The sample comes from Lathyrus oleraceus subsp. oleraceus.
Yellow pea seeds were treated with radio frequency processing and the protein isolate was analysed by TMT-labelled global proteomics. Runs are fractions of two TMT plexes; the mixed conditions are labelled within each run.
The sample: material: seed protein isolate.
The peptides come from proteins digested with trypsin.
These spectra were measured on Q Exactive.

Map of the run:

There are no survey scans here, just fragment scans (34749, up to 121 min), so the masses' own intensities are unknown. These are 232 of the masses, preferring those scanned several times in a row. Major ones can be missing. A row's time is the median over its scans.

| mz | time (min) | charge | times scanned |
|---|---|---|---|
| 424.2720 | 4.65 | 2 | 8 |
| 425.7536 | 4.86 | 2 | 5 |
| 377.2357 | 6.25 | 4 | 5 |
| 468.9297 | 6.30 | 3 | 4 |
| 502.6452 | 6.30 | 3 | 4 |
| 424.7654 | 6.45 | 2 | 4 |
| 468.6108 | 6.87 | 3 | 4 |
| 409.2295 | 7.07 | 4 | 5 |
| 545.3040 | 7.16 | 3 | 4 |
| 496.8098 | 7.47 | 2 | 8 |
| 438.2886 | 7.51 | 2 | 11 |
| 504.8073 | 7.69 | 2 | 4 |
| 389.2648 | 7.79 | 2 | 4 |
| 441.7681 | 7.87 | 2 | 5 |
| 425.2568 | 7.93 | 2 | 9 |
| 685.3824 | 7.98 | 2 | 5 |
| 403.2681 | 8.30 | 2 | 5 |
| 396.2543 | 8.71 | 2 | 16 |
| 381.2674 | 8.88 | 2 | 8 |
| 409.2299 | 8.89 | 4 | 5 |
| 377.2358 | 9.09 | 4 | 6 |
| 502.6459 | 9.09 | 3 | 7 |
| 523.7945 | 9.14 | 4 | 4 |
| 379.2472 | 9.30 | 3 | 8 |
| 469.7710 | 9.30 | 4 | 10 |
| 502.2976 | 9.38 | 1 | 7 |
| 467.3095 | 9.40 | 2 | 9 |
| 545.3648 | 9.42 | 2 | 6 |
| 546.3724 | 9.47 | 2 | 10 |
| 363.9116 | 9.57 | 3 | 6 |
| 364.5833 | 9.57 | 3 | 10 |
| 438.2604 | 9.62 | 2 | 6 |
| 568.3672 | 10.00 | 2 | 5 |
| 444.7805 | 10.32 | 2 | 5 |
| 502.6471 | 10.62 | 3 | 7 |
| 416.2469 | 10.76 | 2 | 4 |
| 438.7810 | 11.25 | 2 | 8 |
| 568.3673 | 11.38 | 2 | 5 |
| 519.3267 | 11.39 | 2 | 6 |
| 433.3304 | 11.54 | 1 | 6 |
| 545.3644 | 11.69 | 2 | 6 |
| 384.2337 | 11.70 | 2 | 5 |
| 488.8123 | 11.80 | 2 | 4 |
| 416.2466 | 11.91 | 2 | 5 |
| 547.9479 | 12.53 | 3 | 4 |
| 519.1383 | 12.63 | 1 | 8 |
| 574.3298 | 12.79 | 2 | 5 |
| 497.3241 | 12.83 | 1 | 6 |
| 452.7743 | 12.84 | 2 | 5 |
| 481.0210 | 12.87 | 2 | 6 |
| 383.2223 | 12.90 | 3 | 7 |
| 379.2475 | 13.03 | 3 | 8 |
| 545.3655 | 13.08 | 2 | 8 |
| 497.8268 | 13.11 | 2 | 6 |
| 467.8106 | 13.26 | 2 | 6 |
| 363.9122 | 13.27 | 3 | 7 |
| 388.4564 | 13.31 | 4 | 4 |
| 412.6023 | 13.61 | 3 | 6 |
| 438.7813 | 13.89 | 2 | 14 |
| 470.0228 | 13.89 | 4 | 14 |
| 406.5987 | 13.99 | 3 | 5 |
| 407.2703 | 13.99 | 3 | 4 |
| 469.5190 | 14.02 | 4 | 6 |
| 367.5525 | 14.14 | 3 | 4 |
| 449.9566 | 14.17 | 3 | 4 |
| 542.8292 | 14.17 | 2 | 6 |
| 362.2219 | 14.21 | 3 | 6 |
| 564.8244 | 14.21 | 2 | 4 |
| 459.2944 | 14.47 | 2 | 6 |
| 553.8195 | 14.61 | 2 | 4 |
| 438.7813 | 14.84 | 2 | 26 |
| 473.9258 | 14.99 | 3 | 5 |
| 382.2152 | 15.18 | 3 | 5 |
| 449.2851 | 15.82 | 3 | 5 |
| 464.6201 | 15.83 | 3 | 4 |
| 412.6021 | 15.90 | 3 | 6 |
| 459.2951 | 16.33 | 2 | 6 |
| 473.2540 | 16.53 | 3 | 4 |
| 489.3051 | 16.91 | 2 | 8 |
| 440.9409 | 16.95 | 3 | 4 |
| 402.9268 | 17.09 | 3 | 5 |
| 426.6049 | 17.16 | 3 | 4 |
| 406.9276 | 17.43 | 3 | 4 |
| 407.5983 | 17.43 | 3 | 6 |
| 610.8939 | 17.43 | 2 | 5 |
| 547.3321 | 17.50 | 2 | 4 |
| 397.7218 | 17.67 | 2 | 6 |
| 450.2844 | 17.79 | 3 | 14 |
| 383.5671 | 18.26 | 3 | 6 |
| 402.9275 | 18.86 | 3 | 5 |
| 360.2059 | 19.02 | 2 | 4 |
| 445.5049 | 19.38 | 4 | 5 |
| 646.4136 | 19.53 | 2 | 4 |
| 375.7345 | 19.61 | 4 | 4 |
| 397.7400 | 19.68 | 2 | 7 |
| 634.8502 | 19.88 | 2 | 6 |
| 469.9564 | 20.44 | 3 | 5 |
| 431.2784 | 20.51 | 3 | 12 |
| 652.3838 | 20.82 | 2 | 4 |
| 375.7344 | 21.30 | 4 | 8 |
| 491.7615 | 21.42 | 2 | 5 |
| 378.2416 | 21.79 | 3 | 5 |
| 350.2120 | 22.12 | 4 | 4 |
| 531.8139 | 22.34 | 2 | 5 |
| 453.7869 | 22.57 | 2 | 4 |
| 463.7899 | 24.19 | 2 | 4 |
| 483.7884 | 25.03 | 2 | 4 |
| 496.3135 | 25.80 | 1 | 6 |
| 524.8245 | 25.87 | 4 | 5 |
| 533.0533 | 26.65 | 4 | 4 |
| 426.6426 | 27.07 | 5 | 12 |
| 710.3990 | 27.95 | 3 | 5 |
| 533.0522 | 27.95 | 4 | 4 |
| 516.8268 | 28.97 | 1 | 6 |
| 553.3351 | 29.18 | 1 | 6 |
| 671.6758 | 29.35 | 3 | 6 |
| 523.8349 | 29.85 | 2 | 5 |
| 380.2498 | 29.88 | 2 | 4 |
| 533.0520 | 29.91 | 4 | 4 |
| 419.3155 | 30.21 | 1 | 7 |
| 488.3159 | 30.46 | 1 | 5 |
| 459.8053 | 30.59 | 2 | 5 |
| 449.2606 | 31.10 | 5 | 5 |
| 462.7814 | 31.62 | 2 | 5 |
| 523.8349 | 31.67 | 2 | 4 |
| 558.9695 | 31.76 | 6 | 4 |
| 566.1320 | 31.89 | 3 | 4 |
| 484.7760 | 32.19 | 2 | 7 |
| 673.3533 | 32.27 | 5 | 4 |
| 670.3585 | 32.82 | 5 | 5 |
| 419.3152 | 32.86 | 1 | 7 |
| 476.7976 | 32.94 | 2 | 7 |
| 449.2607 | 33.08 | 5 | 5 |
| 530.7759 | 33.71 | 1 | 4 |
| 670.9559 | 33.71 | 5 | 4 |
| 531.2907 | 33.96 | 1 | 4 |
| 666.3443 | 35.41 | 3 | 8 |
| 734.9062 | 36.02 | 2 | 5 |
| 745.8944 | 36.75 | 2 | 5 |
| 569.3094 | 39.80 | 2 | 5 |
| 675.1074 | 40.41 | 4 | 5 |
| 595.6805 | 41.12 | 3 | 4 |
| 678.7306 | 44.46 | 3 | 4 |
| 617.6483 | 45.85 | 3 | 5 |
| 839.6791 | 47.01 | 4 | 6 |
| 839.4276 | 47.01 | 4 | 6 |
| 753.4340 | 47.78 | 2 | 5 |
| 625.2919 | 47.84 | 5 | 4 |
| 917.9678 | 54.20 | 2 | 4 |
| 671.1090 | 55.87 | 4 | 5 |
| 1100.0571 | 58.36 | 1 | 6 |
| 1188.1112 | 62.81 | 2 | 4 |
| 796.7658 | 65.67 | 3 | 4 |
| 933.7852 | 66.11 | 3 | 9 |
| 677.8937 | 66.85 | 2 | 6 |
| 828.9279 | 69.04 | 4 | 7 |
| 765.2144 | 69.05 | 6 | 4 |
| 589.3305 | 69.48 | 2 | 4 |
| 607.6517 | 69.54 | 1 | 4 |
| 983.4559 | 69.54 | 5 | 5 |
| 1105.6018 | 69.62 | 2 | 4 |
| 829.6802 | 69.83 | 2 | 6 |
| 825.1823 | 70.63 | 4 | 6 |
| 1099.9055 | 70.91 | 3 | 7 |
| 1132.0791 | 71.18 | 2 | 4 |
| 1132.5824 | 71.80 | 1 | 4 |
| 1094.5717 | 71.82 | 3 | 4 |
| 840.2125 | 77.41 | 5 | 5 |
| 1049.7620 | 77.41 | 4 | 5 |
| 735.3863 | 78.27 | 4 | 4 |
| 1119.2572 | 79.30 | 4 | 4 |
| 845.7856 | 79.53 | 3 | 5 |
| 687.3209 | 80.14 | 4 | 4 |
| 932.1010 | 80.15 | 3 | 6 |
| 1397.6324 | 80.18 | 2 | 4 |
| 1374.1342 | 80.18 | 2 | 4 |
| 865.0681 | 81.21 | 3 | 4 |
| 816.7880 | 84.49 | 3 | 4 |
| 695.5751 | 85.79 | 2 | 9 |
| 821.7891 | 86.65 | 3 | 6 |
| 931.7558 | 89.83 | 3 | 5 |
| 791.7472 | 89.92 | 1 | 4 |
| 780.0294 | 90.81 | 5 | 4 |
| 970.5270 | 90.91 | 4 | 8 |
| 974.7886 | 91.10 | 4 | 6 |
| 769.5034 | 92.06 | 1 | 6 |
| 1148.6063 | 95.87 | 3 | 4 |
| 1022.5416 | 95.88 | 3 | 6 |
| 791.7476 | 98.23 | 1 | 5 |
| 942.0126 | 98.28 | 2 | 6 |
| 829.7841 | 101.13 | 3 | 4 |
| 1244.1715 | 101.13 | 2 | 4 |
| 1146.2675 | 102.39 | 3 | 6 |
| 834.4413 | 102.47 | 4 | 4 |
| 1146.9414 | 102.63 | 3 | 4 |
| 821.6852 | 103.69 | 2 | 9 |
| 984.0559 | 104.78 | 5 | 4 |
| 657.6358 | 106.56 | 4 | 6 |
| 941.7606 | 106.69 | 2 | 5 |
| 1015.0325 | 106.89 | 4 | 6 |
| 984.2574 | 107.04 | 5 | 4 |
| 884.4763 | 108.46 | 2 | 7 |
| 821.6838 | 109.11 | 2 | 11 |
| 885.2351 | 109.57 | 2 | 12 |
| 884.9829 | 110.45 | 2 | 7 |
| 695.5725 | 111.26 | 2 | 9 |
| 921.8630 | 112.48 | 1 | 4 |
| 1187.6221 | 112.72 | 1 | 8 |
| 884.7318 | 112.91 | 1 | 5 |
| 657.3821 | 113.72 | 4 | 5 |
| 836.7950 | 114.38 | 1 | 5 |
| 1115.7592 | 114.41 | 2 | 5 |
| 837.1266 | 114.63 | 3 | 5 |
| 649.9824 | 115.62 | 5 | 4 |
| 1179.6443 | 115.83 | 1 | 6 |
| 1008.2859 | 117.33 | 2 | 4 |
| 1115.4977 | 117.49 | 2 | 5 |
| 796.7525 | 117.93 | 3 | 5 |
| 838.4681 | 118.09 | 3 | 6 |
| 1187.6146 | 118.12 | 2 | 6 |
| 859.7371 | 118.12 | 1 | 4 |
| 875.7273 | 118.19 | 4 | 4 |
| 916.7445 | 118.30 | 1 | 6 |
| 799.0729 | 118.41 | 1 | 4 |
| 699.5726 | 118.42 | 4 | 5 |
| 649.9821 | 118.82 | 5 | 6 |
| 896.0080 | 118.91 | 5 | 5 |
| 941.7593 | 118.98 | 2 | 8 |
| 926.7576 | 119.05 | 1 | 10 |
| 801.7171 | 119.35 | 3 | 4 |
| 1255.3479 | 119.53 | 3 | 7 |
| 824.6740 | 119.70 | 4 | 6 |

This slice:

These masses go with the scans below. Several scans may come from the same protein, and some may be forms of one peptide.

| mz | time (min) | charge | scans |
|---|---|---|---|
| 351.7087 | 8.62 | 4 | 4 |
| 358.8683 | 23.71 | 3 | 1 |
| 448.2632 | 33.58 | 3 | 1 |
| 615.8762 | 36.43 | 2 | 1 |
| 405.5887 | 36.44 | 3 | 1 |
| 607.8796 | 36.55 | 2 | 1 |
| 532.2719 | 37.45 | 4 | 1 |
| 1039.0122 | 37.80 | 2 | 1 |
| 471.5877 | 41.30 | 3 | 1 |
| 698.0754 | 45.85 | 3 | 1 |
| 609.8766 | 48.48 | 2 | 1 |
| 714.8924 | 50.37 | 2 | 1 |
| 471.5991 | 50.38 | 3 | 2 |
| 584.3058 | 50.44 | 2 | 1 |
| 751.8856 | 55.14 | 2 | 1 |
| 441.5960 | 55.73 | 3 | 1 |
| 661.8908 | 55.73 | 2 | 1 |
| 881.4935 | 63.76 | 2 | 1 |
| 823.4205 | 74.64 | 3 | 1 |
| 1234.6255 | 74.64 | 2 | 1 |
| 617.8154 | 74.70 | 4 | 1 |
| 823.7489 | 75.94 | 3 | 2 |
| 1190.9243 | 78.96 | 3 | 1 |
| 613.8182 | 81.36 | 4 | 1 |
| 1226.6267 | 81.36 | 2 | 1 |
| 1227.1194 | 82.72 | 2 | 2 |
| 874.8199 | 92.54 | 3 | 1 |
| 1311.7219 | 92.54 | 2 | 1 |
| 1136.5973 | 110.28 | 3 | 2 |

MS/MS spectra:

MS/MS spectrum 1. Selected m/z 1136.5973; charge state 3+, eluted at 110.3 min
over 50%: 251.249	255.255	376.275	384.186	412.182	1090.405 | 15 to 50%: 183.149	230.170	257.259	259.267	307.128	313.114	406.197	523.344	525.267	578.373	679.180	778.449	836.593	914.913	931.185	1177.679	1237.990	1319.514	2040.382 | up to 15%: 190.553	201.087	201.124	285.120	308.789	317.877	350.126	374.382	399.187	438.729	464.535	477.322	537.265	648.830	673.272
ID: not identified

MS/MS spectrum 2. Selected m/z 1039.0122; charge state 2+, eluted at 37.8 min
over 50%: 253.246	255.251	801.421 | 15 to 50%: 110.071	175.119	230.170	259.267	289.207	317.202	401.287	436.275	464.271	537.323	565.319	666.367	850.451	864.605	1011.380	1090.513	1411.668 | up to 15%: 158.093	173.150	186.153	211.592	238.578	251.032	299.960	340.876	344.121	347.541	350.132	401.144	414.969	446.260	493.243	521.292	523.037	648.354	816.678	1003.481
ID: [TMT6plex]-SFTTPSHSSDGGGNDIIR
Probability correct: 99%
Source protein: Reticulon-like protein (KIW84_024830, A0A9D5B868)
Fragment ions: 175.12 -> y1 +R, 401.29 -> y3 +II, 801.42 -> y8, 1003.48 -> y10 +SD, 1090.51 -> y11 +S, 1411.67 -> y14 +PSH, 317.20 -> b1 +[TMT6plex]-S, 464.27 -> b2 +F, 565.32 -> b3 +T, 666.37 -> b4 +T, 850.45 -> b6 +PS, 158.09 -> y1-NH3, 493.24 -> y10-H2O++, 446.26 -> b2-H2O, 648.35 -> b4-H2O, 289.21 -> a1, 436.28 -> a2, 537.32 -> a3, 344.12 -> int. GGND, 110.07 -> imm. H, 230.17 -> cleaved tag

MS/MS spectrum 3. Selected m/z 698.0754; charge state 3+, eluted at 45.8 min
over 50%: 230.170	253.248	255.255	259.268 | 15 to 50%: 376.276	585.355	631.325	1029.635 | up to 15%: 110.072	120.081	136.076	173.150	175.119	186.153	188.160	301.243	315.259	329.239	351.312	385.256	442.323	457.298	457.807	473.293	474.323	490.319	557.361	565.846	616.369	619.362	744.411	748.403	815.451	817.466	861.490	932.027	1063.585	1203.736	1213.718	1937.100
ID: [TMT6plex]-VLK[TMT6plex]DDTTLEENK[TMT6plex]
Probability correct: 99%
Source protein: Ubiquitin receptor RAD23 (KIW84_066126, A0A9D4WIP7)
Fragment ions: 376.28 -> y1 +K[TMT6plex], 490.32 -> y2 +N, 619.36 -> y3 +E, 748.40 -> y4 +E, 861.49 -> y5 +L, 1063.59 -> y7 +TT, 329.24 -> b1 +[TMT6plex]-V, 442.32 -> b2 +L, 457.81 -> b4++ +K[TMT6plex]D, 1029.64 -> b5 +D, 565.85 -> b6++ +T, 616.37 -> b7++ +T, 473.29 -> y2-NH3, 1213.72 -> b7-H2O, 301.24 -> a1, 230.17 -> cleaved tag

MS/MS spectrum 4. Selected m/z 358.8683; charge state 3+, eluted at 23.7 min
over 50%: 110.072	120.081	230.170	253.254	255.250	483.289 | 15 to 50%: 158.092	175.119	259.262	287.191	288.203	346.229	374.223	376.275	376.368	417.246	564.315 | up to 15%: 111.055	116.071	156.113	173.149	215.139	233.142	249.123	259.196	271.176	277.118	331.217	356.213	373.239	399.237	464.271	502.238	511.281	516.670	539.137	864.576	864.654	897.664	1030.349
ID: [TMT6plex]-GSHFEIR
Probability correct: 99%
Source protein: a variant or close relative of Ubiquitin receptor RAD23 (KIW84_066126, A0A9D4WIP7)
Fragment ions: 175.12 -> y1 +R, 288.20 -> y2 +I, 417.25 -> y3 +E, 564.32 -> y4 +F, 287.19 -> b1 +[TMT6plex]-G, 374.22 -> b2 +S, 511.28 -> b3 +H, 158.09 -> y1-NH3, 271.18 -> y2-NH3, 399.24 -> y3-H2O, 356.21 -> b2-H2O, 259.20 -> a1, 346.23 -> a2, 483.29 -> a3, 249.12 -> int. FE-CO, 277.12 -> int. FE, 110.07 -> imm. H, 120.08 -> imm. F, 230.17 -> cleaved tag

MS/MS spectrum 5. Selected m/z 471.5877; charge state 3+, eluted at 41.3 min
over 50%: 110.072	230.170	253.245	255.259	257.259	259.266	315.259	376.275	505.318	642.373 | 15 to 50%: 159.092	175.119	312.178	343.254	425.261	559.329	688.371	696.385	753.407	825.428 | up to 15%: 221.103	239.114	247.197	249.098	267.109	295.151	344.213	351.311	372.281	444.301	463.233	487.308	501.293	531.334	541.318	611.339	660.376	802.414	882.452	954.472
ID: [TMT6plex]-IESENWLHR
Probability correct: 99%
Source protein: isopentenyl-diphosphate Delta-isomerase (KIW84_033422, A0A9D4Y0M5)
Fragment ions: 175.12 -> y1 +R, 312.18 -> y2 +H, 425.26 -> y3 +L, 611.34 -> y4 +W, 343.25 -> b1 +[TMT6plex]-I, 559.33 -> b3 +ES, 688.37 -> b4 +E, 802.41 -> b5 +N, 295.15 -> y2-NH3, 541.32 -> b3-H2O, 315.26 -> a1, 444.30 -> a2, 531.33 -> a3, 660.38 -> a4, 110.07 -> imm. H, 159.09 -> imm. W, 230.17 -> cleaved tag

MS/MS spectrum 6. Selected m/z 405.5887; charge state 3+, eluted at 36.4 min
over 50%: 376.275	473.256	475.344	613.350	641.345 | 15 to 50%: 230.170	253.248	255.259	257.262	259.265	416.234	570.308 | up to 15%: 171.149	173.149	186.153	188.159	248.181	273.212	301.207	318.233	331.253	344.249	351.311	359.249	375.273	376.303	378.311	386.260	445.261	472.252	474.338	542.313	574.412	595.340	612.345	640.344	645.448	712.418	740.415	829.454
ID: [TMT6plex]-ADGPAVVK[TMT6plex]
Probability correct: 99%
Source protein: Bet v I/Major latex protein domain-containing protein (KIW84_044613, A0A9D5AQL9)
Fragment ions: 376.28 -> y1 +K[TMT6plex], 475.34 -> y2 +V, 574.41 -> y3 +V, 645.45 -> y4 +A, 301.21 -> b1 +[TMT6plex]-A, 416.23 -> b2 +D, 473.26 -> b3 +G, 570.31 -> b4 +P, 641.35 -> b5 +A, 740.42 -> b6 +V, 359.25 -> y1-NH3, 273.21 -> a1, 445.26 -> a3, 542.31 -> a4, 613.35 -> a5, 712.42 -> a6, 230.17 -> cleaved tag

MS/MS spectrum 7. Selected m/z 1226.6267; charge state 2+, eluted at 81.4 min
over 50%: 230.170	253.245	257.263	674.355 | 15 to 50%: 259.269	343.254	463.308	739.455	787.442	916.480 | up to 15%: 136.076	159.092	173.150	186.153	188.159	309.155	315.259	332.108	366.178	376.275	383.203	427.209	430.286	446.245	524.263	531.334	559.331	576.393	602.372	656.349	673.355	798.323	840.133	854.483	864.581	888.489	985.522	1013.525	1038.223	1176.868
ID: [TMT6plex]-ISEDIEPPNGWMDYLSK[TMT6plex]
Probability correct: 99%
Source protein: Bet v I/Major latex protein domain-containing protein (KIW84_044613, A0A9D5AQL9)
Fragment ions: 376.28 -> y1 +K[TMT6plex], 463.31 -> y2 +S, 576.39 -> y3 +L, 739.46 -> y4 +Y, 854.48 -> y5 +D, 985.52 -> y6 +M, 343.25 -> b1 +[TMT6plex]-I, 430.29 -> b2 +S, 559.33 -> b3 +E, 674.36 -> b4 +D, 787.44 -> b5 +I, 916.48 -> b6 +E, 656.35 -> b4-H2O, 315.26 -> a1, 531.33 -> a3, 888.49 -> a6, 309.16 -> int. PPN, 332.11 -> int. SED, 366.18 -> int. PPNG, 136.08 -> imm. Y, 159.09 -> imm. W, 230.17 -> cleaved tag

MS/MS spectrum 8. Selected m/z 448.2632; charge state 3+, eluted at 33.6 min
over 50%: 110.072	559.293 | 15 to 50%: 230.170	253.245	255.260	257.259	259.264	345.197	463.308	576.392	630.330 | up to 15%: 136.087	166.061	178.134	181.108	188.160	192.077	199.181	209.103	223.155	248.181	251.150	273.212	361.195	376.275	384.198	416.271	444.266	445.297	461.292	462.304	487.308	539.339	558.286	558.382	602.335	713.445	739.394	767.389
ID: [TMT6plex]-DVDAHLSK[TMT6plex]
Probability correct: 99%
Source protein: Bet v I/Major latex protein domain-containing protein (KIW84_044613, A0A9D5AQL9)
Fragment ions: 376.28 -> y1 +K[TMT6plex], 463.31 -> y2 +S, 576.39 -> y3 +L, 713.45 -> y4 +H, 345.20 -> b1 +[TMT6plex]-D, 444.27 -> b2 +V, 559.29 -> b3 +D, 630.33 -> b4 +A, 767.39 -> b5 +H, 384.20 -> b5++, 445.30 -> y2-H2O, 223.16 -> y2-H2O++, 558.38 -> y3-H2O, 416.27 -> a2, 602.34 -> a4, 739.39 -> a5, 181.11 -> int. AH-CO, 209.10 -> int. AH, 251.15 -> int. HL, 110.07 -> imm. H, 230.17 -> cleaved tag

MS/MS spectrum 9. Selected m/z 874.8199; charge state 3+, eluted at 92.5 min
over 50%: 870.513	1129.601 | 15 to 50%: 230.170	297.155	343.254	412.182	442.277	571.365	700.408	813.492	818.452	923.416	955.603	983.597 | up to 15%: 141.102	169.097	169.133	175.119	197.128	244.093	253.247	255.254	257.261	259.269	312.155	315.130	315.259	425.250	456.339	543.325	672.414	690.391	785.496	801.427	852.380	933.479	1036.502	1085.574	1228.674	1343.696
ID: [TMT6plex]-LLDELGIPAQDVPVDQFTPLGR
Probability correct: 99%
Source protein: isopentenyl-diphosphate Delta-isomerase (KIW84_033422, A0A9D4Y0M5)
Fragment ions: 175.12 -> y1 +R, 442.28 -> y4 +PLG, 543.33 -> y5 +T, 690.39 -> y6 +F, 818.45 -> y7 +Q, 933.48 -> y8 +D, 1129.60 -> y10 +PV, 1228.67 -> y11 +V, 1343.70 -> y12 +D, 343.25 -> b1 +[TMT6plex]-L, 456.34 -> b2 +L, 571.37 -> b3 +D, 700.41 -> b4 +E, 813.49 -> b5 +L, 870.51 -> b6 +G, 983.60 -> b7 +I, 425.25 -> y4-NH3, 801.43 -> y7-NH3, 315.26 -> a1, 672.41 -> a4, 785.50 -> a5, 955.60 -> a7, 141.10 -> int. PA-CO, 169.10 -> int. PA, 169.13 -> int. VP-CO, 197.13 -> int. VP, 244.09 -> int. QD, 297.16 -> int. PAQ, 312.16 -> int. DVP, 315.13 -> int. AQD, 412.18 -> int. PAQD, 230.17 -> cleaved tag

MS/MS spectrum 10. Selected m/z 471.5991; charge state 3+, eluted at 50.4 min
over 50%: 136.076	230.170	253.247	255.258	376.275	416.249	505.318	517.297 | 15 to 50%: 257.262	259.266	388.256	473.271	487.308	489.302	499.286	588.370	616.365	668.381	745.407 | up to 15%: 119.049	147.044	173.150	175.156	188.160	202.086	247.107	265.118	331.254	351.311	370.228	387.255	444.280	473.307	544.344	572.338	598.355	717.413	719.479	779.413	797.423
ID: [TMT6plex]-WTVEYEK[TMT6plex]
Probability correct: 99%
Source protein: Bet v I/Major latex protein domain-containing protein (KIW84_044613, A0A9D5AQL9)
Fragment ions: 376.28 -> y1 +K[TMT6plex], 505.32 -> y2 +E, 668.38 -> y3 +Y, 797.42 -> y4 +E, 416.25 -> b1 +[TMT6plex]-W, 517.30 -> b2 +T, 616.37 -> b3 +V, 745.41 -> b4 +E, 487.31 -> y2-H2O, 779.41 -> y4-H2O, 499.29 -> b2-H2O, 598.36 -> b3-H2O, 388.26 -> a1, 489.30 -> a2, 588.37 -> a3, 717.41 -> a4, 136.08 -> imm. Y, 230.17 -> cleaved tag

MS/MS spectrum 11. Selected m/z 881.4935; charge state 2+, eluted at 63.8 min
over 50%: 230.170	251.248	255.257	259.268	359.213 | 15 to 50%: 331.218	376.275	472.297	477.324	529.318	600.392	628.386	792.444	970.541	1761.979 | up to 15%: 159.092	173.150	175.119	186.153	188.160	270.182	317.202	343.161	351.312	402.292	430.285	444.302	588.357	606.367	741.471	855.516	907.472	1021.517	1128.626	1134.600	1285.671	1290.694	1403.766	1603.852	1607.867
ID: [TMT6plex]-EIGVLNDWETK[TMT6plex]
Probability correct: 99%
Source protein: Bifunctional protein GlmU (KIW84_051138, A0A9D4WLX3)
Fragment ions: 376.28 -> y1 +K[TMT6plex], 477.32 -> y2 +T, 606.37 -> y3 +E, 792.44 -> y4 +W, 907.47 -> y5 +D, 1021.52 -> y6 +N, 1134.60 -> y7 +L, 1290.69 -> y9 +GV, 1403.77 -> y10 +I, 359.21 -> b1 +[TMT6plex]-E, 472.30 -> b2 +I, 529.32 -> b3 +G, 628.39 -> b4 +V, 741.47 -> b5 +L, 855.52 -> b6 +N, 970.54 -> b7 +D, 1285.67 -> b9 +WE, 588.36 -> y3-H2O, 331.22 -> a1, 444.30 -> a2, 600.39 -> a4, 1761.98 -> p, 270.18 -> int. IGV, 343.16 -> int. LND, 159.09 -> imm. W, 230.17 -> cleaved tag

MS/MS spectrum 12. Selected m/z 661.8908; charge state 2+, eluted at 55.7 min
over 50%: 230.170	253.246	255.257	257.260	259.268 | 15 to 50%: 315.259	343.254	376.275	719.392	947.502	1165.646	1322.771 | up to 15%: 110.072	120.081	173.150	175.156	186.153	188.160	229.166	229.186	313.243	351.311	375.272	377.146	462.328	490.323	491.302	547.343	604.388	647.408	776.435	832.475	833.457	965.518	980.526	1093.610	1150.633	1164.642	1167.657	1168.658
ID: [TMT6plex]-LFGGDIDK[TMT6plex]
Probability correct: 98%
Source protein: Bet v I/Major latex protein domain-containing protein (KIW84_044613, A0A9D5AQL9)
Fragment ions: 376.28 -> y1 +K[TMT6plex], 491.30 -> y2 +D, 604.39 -> y3 +I, 776.44 -> y5 +GD, 833.46 -> y6 +G, 980.53 -> y7 +F, 343.25 -> b1 +[TMT6plex]-L, 490.32 -> b2 +F, 547.34 -> b3 +G, 719.39 -> b5 +GD, 832.48 -> b6 +I, 947.50 -> b7 +D, 315.26 -> a1, 462.33 -> a2, 1322.77 -> p, 377.15 -> int. FGGD, 120.08 -> imm. F, 230.17 -> cleaved tag

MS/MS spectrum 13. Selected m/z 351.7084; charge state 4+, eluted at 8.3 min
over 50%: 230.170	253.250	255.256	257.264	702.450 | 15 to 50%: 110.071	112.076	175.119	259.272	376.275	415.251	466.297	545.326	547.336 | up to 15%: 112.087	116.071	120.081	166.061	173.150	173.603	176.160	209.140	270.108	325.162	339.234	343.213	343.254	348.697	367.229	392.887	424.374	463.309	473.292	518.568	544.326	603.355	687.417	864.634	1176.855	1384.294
ID: no peptide assigned

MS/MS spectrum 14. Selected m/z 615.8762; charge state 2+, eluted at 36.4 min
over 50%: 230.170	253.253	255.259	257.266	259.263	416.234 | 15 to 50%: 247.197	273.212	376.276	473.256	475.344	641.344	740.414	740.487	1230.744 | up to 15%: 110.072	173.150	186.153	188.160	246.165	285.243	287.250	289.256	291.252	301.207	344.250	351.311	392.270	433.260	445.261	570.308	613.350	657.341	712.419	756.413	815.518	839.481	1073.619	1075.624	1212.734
ID: [TMT6plex]-ADGP[Oxidation]AVVK[TMT6plex]
Probability correct: 45%
Next best: something unlisted [55%]
Source protein: Bet v I/Major latex protein domain-containing protein (KIW84_044613, A0A9D5AQL9), if the peptide is right
Fragment ions: 376.28 -> y1 +K[TMT6plex], 475.34 -> y2 +V, 815.52 -> y6, 301.21 -> b1 +[TMT6plex]-A, 416.23 -> b2 +D, 473.26 -> b3 +G, 657.34 -> b5 +P[Oxidation]A, 756.41 -> b6 +V, 273.21 -> a1, 445.26 -> a3, 1230.74 -> p, 230.17 -> cleaved tag

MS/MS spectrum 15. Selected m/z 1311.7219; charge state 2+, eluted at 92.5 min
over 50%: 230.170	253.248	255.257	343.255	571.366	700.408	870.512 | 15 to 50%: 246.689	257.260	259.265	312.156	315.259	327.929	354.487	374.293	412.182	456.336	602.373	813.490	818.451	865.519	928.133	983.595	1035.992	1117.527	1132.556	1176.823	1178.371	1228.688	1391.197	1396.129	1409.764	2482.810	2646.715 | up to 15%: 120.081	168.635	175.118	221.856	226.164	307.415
Same neutral mass as scan 9, in a different charge state and at about the same time. The peaks in common include that scan's b2, b3, b4, b5, b6, b7, y1 and y7.
ID: [TMT6plex]-LLDELGIPAQDVPVDQFTPLGR
Probability correct: 90%
Source protein: isopentenyl-diphosphate Delta-isomerase (KIW84_033422, A0A9D4Y0M5)
Fragment ions: 175.12 -> y1 +R, 818.45 -> y7, 343.26 -> b1 +[TMT6plex]-L, 456.34 -> b2 +L, 571.37 -> b3 +D, 700.41 -> b4 +E, 813.49 -> b5 +L, 870.51 -> b6 +G, 983.60 -> b7 +I, 315.26 -> a1, 312.16 -> int. DVP, 412.18 -> int. PAQD, 120.08 -> imm. F, 230.17 -> cleaved tag

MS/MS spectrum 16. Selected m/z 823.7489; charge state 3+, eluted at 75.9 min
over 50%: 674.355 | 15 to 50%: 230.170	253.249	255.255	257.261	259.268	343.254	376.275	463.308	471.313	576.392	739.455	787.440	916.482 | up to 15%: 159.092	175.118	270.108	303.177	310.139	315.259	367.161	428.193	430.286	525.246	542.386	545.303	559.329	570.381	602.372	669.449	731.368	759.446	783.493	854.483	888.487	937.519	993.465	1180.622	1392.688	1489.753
Relative to scan 7, this peptide measures about 16.99 Da heavier. Shared peaks include that scan's b4, b5, b6, y1, y2, y3, y4 and y5.
ID: [TMT6plex]-ISEDIEPPN[Deamidated]GWM[Oxidation]DYLSK[TMT6plex]
Probability correct: 55%
Next best: [TMT6plex]-ISEDIEPPN[Deamidated]GW[Oxidation]MDYLSK[TMT6plex] [15%]; [TMT6plex]-ISEDIEP[Oxidation]PN[Deamidated]GWMDYLSK[TMT6plex] [10%]; [TMT6plex]-ISEDIEPP[Oxidation]N[Deamidated]GWMDYLSK[TMT6plex] [10%]
The site of the modification is ambiguous.
Source protein: Bet v I/Major latex protein domain-containing protein (KIW84_044613, A0A9D5AQL9)
Fragment ions for the leading candidate: 376.28 -> y1 +K[TMT6plex], 463.31 -> y2 +S, 576.39 -> y3 +L, 739.46 -> y4 +Y, 854.48 -> y5 +D, 343.25 -> b1 +[TMT6plex]-I, 430.29 -> b2 +S, 559.33 -> b3 +E, 674.36 -> b4 +D, 787.44 -> b5 +I, 916.48 -> b6 +E, 937.52 -> y6-CH4SO, 1180.62 -> y8-CH4SO, 1489.75 -> y11-CH4SO, 315.26 -> a1, 759.45 -> a5, 888.49 -> a6, 270.11 -> int. PN[Deamidated]G, 310.14 -> int. PPN[Deamidated], 367.16 -> int. PPN[Deamidated]G, 159.09 -> imm. W, 230.17 -> cleaved tag

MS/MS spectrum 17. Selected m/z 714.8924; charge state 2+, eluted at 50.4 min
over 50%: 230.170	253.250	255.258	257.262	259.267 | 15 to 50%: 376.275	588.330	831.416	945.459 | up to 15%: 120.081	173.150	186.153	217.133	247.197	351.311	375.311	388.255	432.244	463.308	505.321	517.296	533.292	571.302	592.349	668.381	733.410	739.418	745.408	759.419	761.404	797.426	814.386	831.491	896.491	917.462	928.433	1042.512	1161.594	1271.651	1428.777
ID: [TMT6plex]-W[Oxidation]TVEYEK[TMT6plex]
Probability correct: 40%
Next best: something unlisted [60%]
Source protein: Bet v I/Major latex protein domain-containing protein (KIW84_044613, A0A9D5AQL9), if the peptide is right
Fragment ions: 376.28 -> y1 +K[TMT6plex], 505.32 -> y2 +E, 668.38 -> y3 +Y, 797.43 -> y4 +E, 896.49 -> y5 +V, 432.24 -> b1 +[TMT6plex]-W[Oxidation], 533.29 -> b2 +T, 761.40 -> b4 +VE, 733.41 -> a4, 1428.78 -> p, 230.17 -> cleaved tag

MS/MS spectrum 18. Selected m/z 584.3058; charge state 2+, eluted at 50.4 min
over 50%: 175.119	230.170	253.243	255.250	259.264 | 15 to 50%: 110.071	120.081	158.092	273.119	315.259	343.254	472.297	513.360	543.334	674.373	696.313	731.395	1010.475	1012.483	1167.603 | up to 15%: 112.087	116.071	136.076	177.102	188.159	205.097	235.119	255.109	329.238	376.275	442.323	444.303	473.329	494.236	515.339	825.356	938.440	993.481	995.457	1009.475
ID: [TMT6plex]-LEAMGFDR
Probability correct: 99%
Source protein: Ubiquitin receptor RAD23 (KIW84_066126, A0A9D4WIP7)
Fragment ions: 175.12 -> y1 +R, 494.24 -> y4 +GFD, 696.31 -> y6 +AM, 825.36 -> y7 +E, 343.25 -> b1 +[TMT6plex]-L, 472.30 -> b2 +E, 543.33 -> b3 +A, 674.37 -> b4 +M, 731.40 -> b5 +G, 158.09 -> y1-NH3, 273.12 -> y2-NH3, 315.26 -> a1, 444.30 -> a2, 515.34 -> a3, 1167.60 -> p, 177.10 -> int. GF-CO, 205.10 -> int. GF, 112.09 -> imm. R-NH3, 120.08 -> imm. F, 230.17 -> cleaved tag

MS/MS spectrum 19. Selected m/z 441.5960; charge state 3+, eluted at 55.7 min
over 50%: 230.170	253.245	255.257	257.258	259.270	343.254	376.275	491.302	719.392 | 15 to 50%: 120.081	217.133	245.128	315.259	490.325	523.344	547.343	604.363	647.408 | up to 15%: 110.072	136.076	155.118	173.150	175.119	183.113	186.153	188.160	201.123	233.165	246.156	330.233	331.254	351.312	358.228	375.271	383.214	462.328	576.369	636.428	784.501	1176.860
The same neutral mass as scan 12, at another charge and at about the same time. Recurring here: that scan's b1, b2, b3, b5, y1 and y2.
ID: [TMT6plex]-LFGGDIDK[TMT6plex]
Probability correct: 98%
Source protein: Bet v I/Major latex protein domain-containing protein (KIW84_044613, A0A9D5AQL9)
Fragment ions: 376.28 -> y1 +K[TMT6plex], 491.30 -> y2 +D, 246.16 -> y2++, 343.25 -> b1 +[TMT6plex]-L, 490.33 -> b2 +F, 547.34 -> b3 +G, 604.36 -> b4 +G, 719.39 -> b5 +D, 315.26 -> a1, 462.33 -> a2, 576.37 -> a4, 120.08 -> imm. F, 230.17 -> cleaved tag

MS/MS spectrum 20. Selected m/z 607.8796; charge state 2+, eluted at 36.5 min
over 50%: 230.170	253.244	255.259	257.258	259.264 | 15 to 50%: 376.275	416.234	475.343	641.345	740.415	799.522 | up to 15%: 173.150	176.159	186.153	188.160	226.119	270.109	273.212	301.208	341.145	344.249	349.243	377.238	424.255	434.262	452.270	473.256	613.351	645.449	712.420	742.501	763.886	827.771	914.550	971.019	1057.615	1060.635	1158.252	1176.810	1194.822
The same neutral mass as scan 6, at another charge and at about the same time. The peaks in common include scan 6's b1, b2, b3, b5, b6, y1, y2 and y4.
ID: [TMT6plex]-ADGPAVVK[TMT6plex]
Probability correct: 99%
Source protein: Bet v I/Major latex protein domain-containing protein (KIW84_044613, A0A9D5AQL9)
Fragment ions: 376.28 -> y1 +K[TMT6plex], 475.34 -> y2 +V, 645.45 -> y4 +AV, 742.50 -> y5 +P, 799.52 -> y6 +G, 914.55 -> y7 +D, 301.21 -> b1 +[TMT6plex]-A, 416.23 -> b2 +D, 473.26 -> b3 +G, 641.35 -> b5 +PA, 740.42 -> b6 +V, 273.21 -> a1, 613.35 -> a5, 712.42 -> a6, 226.12 -> int. GPA, 270.11 -> int. DGP, 341.15 -> int. DGPA, 230.17 -> cleaved tag

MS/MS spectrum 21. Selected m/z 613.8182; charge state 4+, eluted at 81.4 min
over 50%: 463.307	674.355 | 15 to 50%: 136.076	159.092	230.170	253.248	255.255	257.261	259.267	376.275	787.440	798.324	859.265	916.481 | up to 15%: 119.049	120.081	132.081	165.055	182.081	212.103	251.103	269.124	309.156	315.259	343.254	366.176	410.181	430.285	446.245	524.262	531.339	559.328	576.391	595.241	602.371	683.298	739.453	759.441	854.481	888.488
The same neutral mass as scan 7, in a different charge state and at about the same time. Recurring here: that scan's b4, b5, b6, y1, y2, y3, y4 and y5.
ID: [TMT6plex]-ISEDIEPPNGWMDYLSK[TMT6plex]
Probability correct: 99%
Source protein: Bet v I/Major latex protein domain-containing protein (KIW84_044613, A0A9D5AQL9)
Fragment ions: 376.28 -> y1 +K[TMT6plex], 463.31 -> y2 +S, 576.39 -> y3 +L, 739.45 -> y4 +Y, 854.48 -> y5 +D, 343.25 -> b1 +[TMT6plex]-I, 430.29 -> b2 +S, 559.33 -> b3 +E, 674.36 -> b4 +D, 787.44 -> b5 +I, 916.48 -> b6 +E, 315.26 -> a1, 531.34 -> a3, 759.44 -> a5, 888.49 -> a6, 212.10 -> int. PN, 269.12 -> int. PNG, 309.16 -> int. PPN, 366.18 -> int. PPNG, 683.30 -> int. PPNGWM, 136.08 -> imm. Y, 159.09 -> imm. W, 230.17 -> cleaved tag

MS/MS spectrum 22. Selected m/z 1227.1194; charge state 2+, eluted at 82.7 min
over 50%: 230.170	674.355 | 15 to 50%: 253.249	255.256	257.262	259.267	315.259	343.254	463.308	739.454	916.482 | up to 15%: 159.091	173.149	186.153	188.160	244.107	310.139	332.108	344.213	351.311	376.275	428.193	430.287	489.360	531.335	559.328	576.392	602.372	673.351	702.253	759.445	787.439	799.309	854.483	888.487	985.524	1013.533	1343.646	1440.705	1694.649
Against scan 21, this peptide measures about 0.98 Da heavier. Shared peaks include scan 21's b4, b5, b6, y1, y2, y3, y4 and y5.
ID: [TMT6plex]-ISEDIEPPN[Deamidated]GWMDYLSK[TMT6plex]
Probability correct: 90%
Source protein: Bet v I/Major latex protein domain-containing protein (KIW84_044613, A0A9D5AQL9)
Fragment ions: 376.28 -> y1 +K[TMT6plex], 463.31 -> y2 +S, 576.39 -> y3 +L, 739.45 -> y4 +Y, 854.48 -> y5 +D, 985.52 -> y6 +M, 1343.65 -> y9 +N[Deamidated]GW, 1440.71 -> y10 +P, 343.25 -> b1 +[TMT6plex]-I, 430.29 -> b2 +S, 559.33 -> b3 +E, 674.36 -> b4 +D, 787.44 -> b5 +I, 916.48 -> b6 +E, 1013.53 -> b7 +P, 315.26 -> a1, 531.34 -> a3, 759.45 -> a5, 888.49 -> a6, 244.11 -> int. GW, 310.14 -> int. PPN[Deamidated], 332.11 -> int. SED, 702.25 -> int. PN[Deamidated]GWMD, 159.09 -> imm. W, 230.17 -> cleaved tag

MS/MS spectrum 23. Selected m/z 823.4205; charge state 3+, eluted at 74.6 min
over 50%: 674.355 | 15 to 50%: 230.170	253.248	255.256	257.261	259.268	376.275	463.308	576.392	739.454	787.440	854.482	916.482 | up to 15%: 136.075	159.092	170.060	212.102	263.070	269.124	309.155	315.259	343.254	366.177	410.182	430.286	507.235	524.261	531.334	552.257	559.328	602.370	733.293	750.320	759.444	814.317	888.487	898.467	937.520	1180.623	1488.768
Relative to scan 21, the neutral mass is about 16.00 Da heavier. Shared peaks include that scan's b4, b5, b6, y1, y2, y3, y4 and y5.
ID: [TMT6plex]-ISEDIEPPNGWM[Oxidation]DYLSK[TMT6plex]
Probability correct: 98%
Source protein: Bet v I/Major latex protein domain-containing protein (KIW84_044613, A0A9D5AQL9)
Fragment ions: 376.28 -> y1 +K[TMT6plex], 463.31 -> y2 +S, 576.39 -> y3 +L, 739.45 -> y4 +Y, 854.48 -> y5 +D, 343.25 -> b1 +[TMT6plex]-I, 430.29 -> b2 +S, 559.33 -> b3 +E, 674.36 -> b4 +D, 787.44 -> b5 +I, 916.48 -> b6 +E, 937.52 -> y6-CH4SO, 1180.62 -> y8-CH4SO, 1488.77 -> y11-CH4SO, 898.47 -> b6-H2O, 315.26 -> a1, 531.33 -> a3, 759.44 -> a5, 888.49 -> a6, 212.10 -> int. PN, 263.07 -> int. M[Oxidation]D, 269.12 -> int. PNG, 309.16 -> int. PPN, 366.18 -> int. PPNG, 552.26 -> int. PPNGW, 136.08 -> imm. Y, 159.09 -> imm. W, 230.17 -> cleaved tag

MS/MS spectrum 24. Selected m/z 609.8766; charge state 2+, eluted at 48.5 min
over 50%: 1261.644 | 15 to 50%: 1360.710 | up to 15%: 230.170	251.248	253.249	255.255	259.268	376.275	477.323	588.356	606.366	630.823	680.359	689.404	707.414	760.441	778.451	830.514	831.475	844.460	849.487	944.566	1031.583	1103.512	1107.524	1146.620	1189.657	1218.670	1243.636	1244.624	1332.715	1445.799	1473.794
ID: unassigned
Seems to contain ions of: [TMT6plex]-K[TMT6plex]NEGGSDDVIIAATETK[TMT6plex], 4+, precursor 609.60. Ions: 376.28 -> y1, 477.32 -> y2, 606.37 -> y3, 707.41 -> y4, 778.45 -> y5, 830.51 -> b3, 849.49 -> y6, 1031.58 -> b6, 1146.62 -> b7, 1261.64 -> b8, 1360.71 -> b9, 1473.79 -> b10

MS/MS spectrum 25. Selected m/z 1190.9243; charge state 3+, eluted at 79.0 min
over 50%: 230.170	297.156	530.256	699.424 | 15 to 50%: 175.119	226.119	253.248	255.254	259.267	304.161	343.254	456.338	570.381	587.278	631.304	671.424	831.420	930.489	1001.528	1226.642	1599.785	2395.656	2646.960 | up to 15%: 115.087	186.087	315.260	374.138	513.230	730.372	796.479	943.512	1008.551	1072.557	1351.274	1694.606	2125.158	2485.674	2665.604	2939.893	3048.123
ID: [TMT6plex]-LINEPM[Oxidation]EGGEGNLLGQMAGGMPQAVTVTPEER
Probability correct: 99%
Source protein: Ubiquitin receptor RAD23 (KIW84_066126, A0A9D4WIP7)
Fragment ions: 175.12 -> y1 +R, 304.16 -> y2 +E, 530.26 -> y4 +PE, 631.30 -> y5 +T, 730.37 -> y6 +V, 831.42 -> y7 +T, 930.49 -> y8 +V, 1001.53 -> y9 +A, 1226.64 -> y11 +PQ, 343.25 -> b1 +[TMT6plex]-L, 456.34 -> b2 +I, 570.38 -> b3 +N, 699.42 -> b4 +E, 796.48 -> b5 +P, 943.51 -> b6 +M[Oxidation], 1072.56 -> b7 +E, 1599.79 -> b13, 513.23 -> y4-NH3, 1008.55 -> b7-CH4SO, 315.26 -> a1, 671.42 -> a4, 186.09 -> int. GQ, 226.12 -> int. PQ, 297.16 -> int. PQA, 374.14 -> int. EPM[Oxidation], 230.17 -> cleaved tag

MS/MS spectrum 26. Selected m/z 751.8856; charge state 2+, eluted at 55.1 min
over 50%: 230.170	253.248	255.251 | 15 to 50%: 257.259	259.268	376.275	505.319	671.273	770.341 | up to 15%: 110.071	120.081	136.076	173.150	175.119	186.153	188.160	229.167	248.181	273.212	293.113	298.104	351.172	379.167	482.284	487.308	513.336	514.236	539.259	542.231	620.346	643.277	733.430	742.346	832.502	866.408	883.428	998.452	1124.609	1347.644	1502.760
ID: [+229.1629]-C[+45.9877]YEVIDEK[+229.1629]
Probability correct: 90%
Source protein: Reticulon-like protein (KIW84_024830, A0A9D5B868)
Fragment ions: 376.28 -> y1 +K[+229.1629], 505.32 -> y2 +E, 620.35 -> y3 +D, 733.43 -> y4 +I, 832.50 -> y5 +V, 1124.61 -> y7 +YE, 379.17 -> b1 +[+229.1629]-C[+45.9877], 542.23 -> b2 +Y, 671.27 -> b3 +E, 770.34 -> b4 +V, 883.43 -> b5 +I, 998.45 -> b6 +D, 487.31 -> y2-H2O, 351.17 -> a1, 514.24 -> a2, 643.28 -> a3, 742.35 -> a4, 1502.76 -> p, 136.08 -> imm. Y, 230.17 -> cleaved tag

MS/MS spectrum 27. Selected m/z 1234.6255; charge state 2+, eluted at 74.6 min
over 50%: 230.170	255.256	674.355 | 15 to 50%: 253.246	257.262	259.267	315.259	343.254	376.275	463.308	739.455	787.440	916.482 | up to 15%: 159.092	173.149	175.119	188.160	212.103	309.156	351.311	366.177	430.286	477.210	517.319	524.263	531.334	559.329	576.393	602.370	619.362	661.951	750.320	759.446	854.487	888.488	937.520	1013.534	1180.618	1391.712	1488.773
The same neutral mass as scan 23, at another charge and at about the same time. The peaks in common include scan 23's b4, b5, b6, y1, y2, y3, y4 and y5.
ID: [TMT6plex]-ISEDIEPPNGWM[Oxidation]DYLSK[TMT6plex]
Probability correct: 98%
Source protein: Bet v I/Major latex protein domain-containing protein (KIW84_044613, A0A9D5AQL9)
Fragment ions: 376.28 -> y1 +K[TMT6plex], 463.31 -> y2 +S, 576.39 -> y3 +L, 739.46 -> y4 +Y, 854.49 -> y5 +D, 343.25 -> b1 +[TMT6plex]-I, 430.29 -> b2 +S, 559.33 -> b3 +E, 674.36 -> b4 +D, 787.44 -> b5 +I, 916.48 -> b6 +E, 1013.53 -> b7 +P, 937.52 -> y6-CH4SO, 1180.62 -> y8-CH4SO, 1391.71 -> y10-CH4SO, 1488.77 -> y11-CH4SO, 315.26 -> a1, 531.33 -> a3, 759.45 -> a5, 888.49 -> a6, 212.10 -> int. PN, 309.16 -> int. PPN, 366.18 -> int. PPNG, 159.09 -> imm. W, 230.17 -> cleaved tag

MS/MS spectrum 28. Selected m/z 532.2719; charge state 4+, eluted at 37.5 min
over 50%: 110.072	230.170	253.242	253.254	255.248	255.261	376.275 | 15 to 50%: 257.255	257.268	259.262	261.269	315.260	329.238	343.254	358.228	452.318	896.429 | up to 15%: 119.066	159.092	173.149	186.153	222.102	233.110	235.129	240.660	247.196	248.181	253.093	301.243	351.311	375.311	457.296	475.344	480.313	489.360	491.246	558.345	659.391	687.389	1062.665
ID: [TMT6plex]-LHEGDDWHDTDTVK[TMT6plex]
Probability correct: 90%
Source protein: Bet v I/Major latex protein domain-containing protein (KIW84_044613, A0A9D5AQL9)
Fragment ions: 376.28 -> y1 +K[TMT6plex], 475.34 -> y2 +V, 343.25 -> b1 +[TMT6plex]-L, 480.31 -> b2 +H, 240.66 -> b2++, 896.43 -> b6, 315.26 -> a1, 452.32 -> a2, 110.07 -> imm. H, 159.09 -> imm. W, 230.17 -> cleaved tag

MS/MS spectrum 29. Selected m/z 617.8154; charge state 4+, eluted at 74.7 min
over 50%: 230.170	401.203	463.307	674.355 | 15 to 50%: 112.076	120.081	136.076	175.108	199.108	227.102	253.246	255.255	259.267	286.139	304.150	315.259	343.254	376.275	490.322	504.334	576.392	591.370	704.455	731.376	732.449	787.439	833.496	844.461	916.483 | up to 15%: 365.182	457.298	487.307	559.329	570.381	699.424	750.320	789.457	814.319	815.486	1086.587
Same neutral mass as scan 27, at another charge and at about the same time. The peaks in common include scan 27's b1, b3, b4, b5, b6, y1, y2 and y3.
ID: [TMT6plex]-ISEDIEPPNGWM[Oxidation]DYLSK[TMT6plex]
Probability correct: 98%
Source protein: Bet v I/Major latex protein domain-containing protein (KIW84_044613, A0A9D5AQL9)
Fragment ions: 376.28 -> y1 +K[TMT6plex], 463.31 -> y2 +S, 576.39 -> y3 +L, 343.25 -> b1 +[TMT6plex]-I, 559.33 -> b3 +SE, 674.36 -> b4 +D, 787.44 -> b5 +I, 916.48 -> b6 +E, 315.26 -> a1, 136.08 -> imm. Y, 230.17 -> cleaved tag

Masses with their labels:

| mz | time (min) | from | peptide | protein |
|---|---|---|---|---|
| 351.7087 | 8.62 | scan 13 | unknown | - |
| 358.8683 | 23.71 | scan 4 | [TMT6plex]-GSHFEIR | a variant or close relative of Ubiquitin receptor RAD23 (A0A9D4WIP7) |
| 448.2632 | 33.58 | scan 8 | [TMT6plex]-DVDAHLSK[TMT6plex] | Bet v I/Major latex protein domain-containing protein (A0A9D5AQL9) |
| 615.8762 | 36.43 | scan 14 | [TMT6plex]-ADGP[Oxidation]AVVK[TMT6plex] (only a guess) | Bet v I/Major latex protein domain-containing protein (A0A9D5AQL9), if the peptide is right |
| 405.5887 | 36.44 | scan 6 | [TMT6plex]-ADGPAVVK[TMT6plex] | Bet v I/Major latex protein domain-containing protein (A0A9D5AQL9) |
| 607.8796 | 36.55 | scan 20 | [TMT6plex]-ADGPAVVK[TMT6plex] | Bet v I/Major latex protein domain-containing protein (A0A9D5AQL9) |
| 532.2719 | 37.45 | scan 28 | [TMT6plex]-LHEGDDWHDTDTVK[TMT6plex] | Bet v I/Major latex protein domain-containing protein (A0A9D5AQL9) |
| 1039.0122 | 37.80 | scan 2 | [TMT6plex]-SFTTPSHSSDGGGNDIIR | Reticulon-like protein (A0A9D5B868) |
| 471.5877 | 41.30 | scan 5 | [TMT6plex]-IESENWLHR | isopentenyl-diphosphate Delta-isomerase (A0A9D4Y0M5) |
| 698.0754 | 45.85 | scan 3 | [TMT6plex]-VLK[TMT6plex]DDTTLEENK[TMT6plex] | Ubiquitin receptor RAD23 (A0A9D4WIP7) |
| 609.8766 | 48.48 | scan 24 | unknown | - |
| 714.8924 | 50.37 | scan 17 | [TMT6plex]-W[Oxidation]TVEYEK[TMT6plex] (only a guess) | Bet v I/Major latex protein domain-containing protein (A0A9D5AQL9), if the peptide is right |
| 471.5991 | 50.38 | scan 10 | [TMT6plex]-WTVEYEK[TMT6plex] | Bet v I/Major latex protein domain-containing protein (A0A9D5AQL9) |
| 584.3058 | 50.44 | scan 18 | [TMT6plex]-LEAMGFDR | Ubiquitin receptor RAD23 (A0A9D4WIP7) |
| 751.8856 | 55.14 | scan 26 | [+229.1629]-C[+45.9877]YEVIDEK[+229.1629] | Reticulon-like protein (A0A9D5B868) |
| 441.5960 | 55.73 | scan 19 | [TMT6plex]-LFGGDIDK[TMT6plex] | Bet v I/Major latex protein domain-containing protein (A0A9D5AQL9) |
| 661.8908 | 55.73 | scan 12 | [TMT6plex]-LFGGDIDK[TMT6plex] | Bet v I/Major latex protein domain-containing protein (A0A9D5AQL9) |
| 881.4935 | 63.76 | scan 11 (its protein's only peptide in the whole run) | [TMT6plex]-EIGVLNDWETK[TMT6plex] | Bifunctional protein GlmU (A0A9D4WLX3) (rests on one peptide) |
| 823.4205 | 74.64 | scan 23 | [TMT6plex]-ISEDIEPPNGWM[Oxidation]DYLSK[TMT6plex] | Bet v I/Major latex protein domain-containing protein (A0A9D5AQL9) |
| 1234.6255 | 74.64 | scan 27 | [TMT6plex]-ISEDIEPPNGWM[Oxidation]DYLSK[TMT6plex] | Bet v I/Major latex protein domain-containing protein (A0A9D5AQL9) |
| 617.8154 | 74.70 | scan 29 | [TMT6plex]-ISEDIEPPNGWM[Oxidation]DYLSK[TMT6plex] | Bet v I/Major latex protein domain-containing protein (A0A9D5AQL9) |
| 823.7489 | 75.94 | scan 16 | [TMT6plex]-ISEDIEPPN[Deamidated]GWM[Oxidation]DYLSK[TMT6plex] (site uncertain) | Bet v I/Major latex protein domain-containing protein (A0A9D5AQL9) |
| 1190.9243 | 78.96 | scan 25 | [TMT6plex]-LINEPM[Oxidation]EGGEGNLLGQMAGGMPQAVTVTPEER | Ubiquitin receptor RAD23 (A0A9D4WIP7) |
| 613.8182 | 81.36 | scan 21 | [TMT6plex]-ISEDIEPPNGWMDYLSK[TMT6plex] | Bet v I/Major latex protein domain-containing protein (A0A9D5AQL9) |
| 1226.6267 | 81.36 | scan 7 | [TMT6plex]-ISEDIEPPNGWMDYLSK[TMT6plex] | Bet v I/Major latex protein domain-containing protein (A0A9D5AQL9) |
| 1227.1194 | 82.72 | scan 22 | [TMT6plex]-ISEDIEPPN[Deamidated]GWMDYLSK[TMT6plex] | Bet v I/Major latex protein domain-containing protein (A0A9D5AQL9) |
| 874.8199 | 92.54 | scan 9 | [TMT6plex]-LLDELGIPAQDVPVDQFTPLGR | isopentenyl-diphosphate Delta-isomerase (A0A9D4Y0M5) |
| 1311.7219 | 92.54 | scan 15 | [TMT6plex]-LLDELGIPAQDVPVDQFTPLGR | isopentenyl-diphosphate Delta-isomerase (A0A9D4Y0M5) |
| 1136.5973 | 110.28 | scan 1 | unknown | - |

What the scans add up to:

- Scans 2 and 26: 2 peptides of Reticulon-like protein (KIW84_024830, A0A9D5B868). These scans cover residues 38-55 and 217-224 of its 240 residues.
- Scans 3, 4, 18 and 25: 4 peptides of Ubiquitin receptor RAD23 (KIW84_066126, A0A9D4WIP7) or of its close relatives.
- Scans 5, 9 and 15: 2 peptides of isopentenyl-diphosphate Delta-isomerase (KIW84_033422, A0A9D4Y0M5). These scans cover residues 116-124 and 184-205 of its 304 residues.
- Scans 6, 7, 8, 10, 12, 16, 19, 20, 21, 22, 23, 27, 28 and 29: 6 peptides of Bet v I/Major latex protein domain-containing protein (KIW84_044613, A0A9D5AQL9). These scans cover residues 75-88, 119-126, 141-172 and 176-183 of its 190 residues. Scans 14 and 17 may belong here too.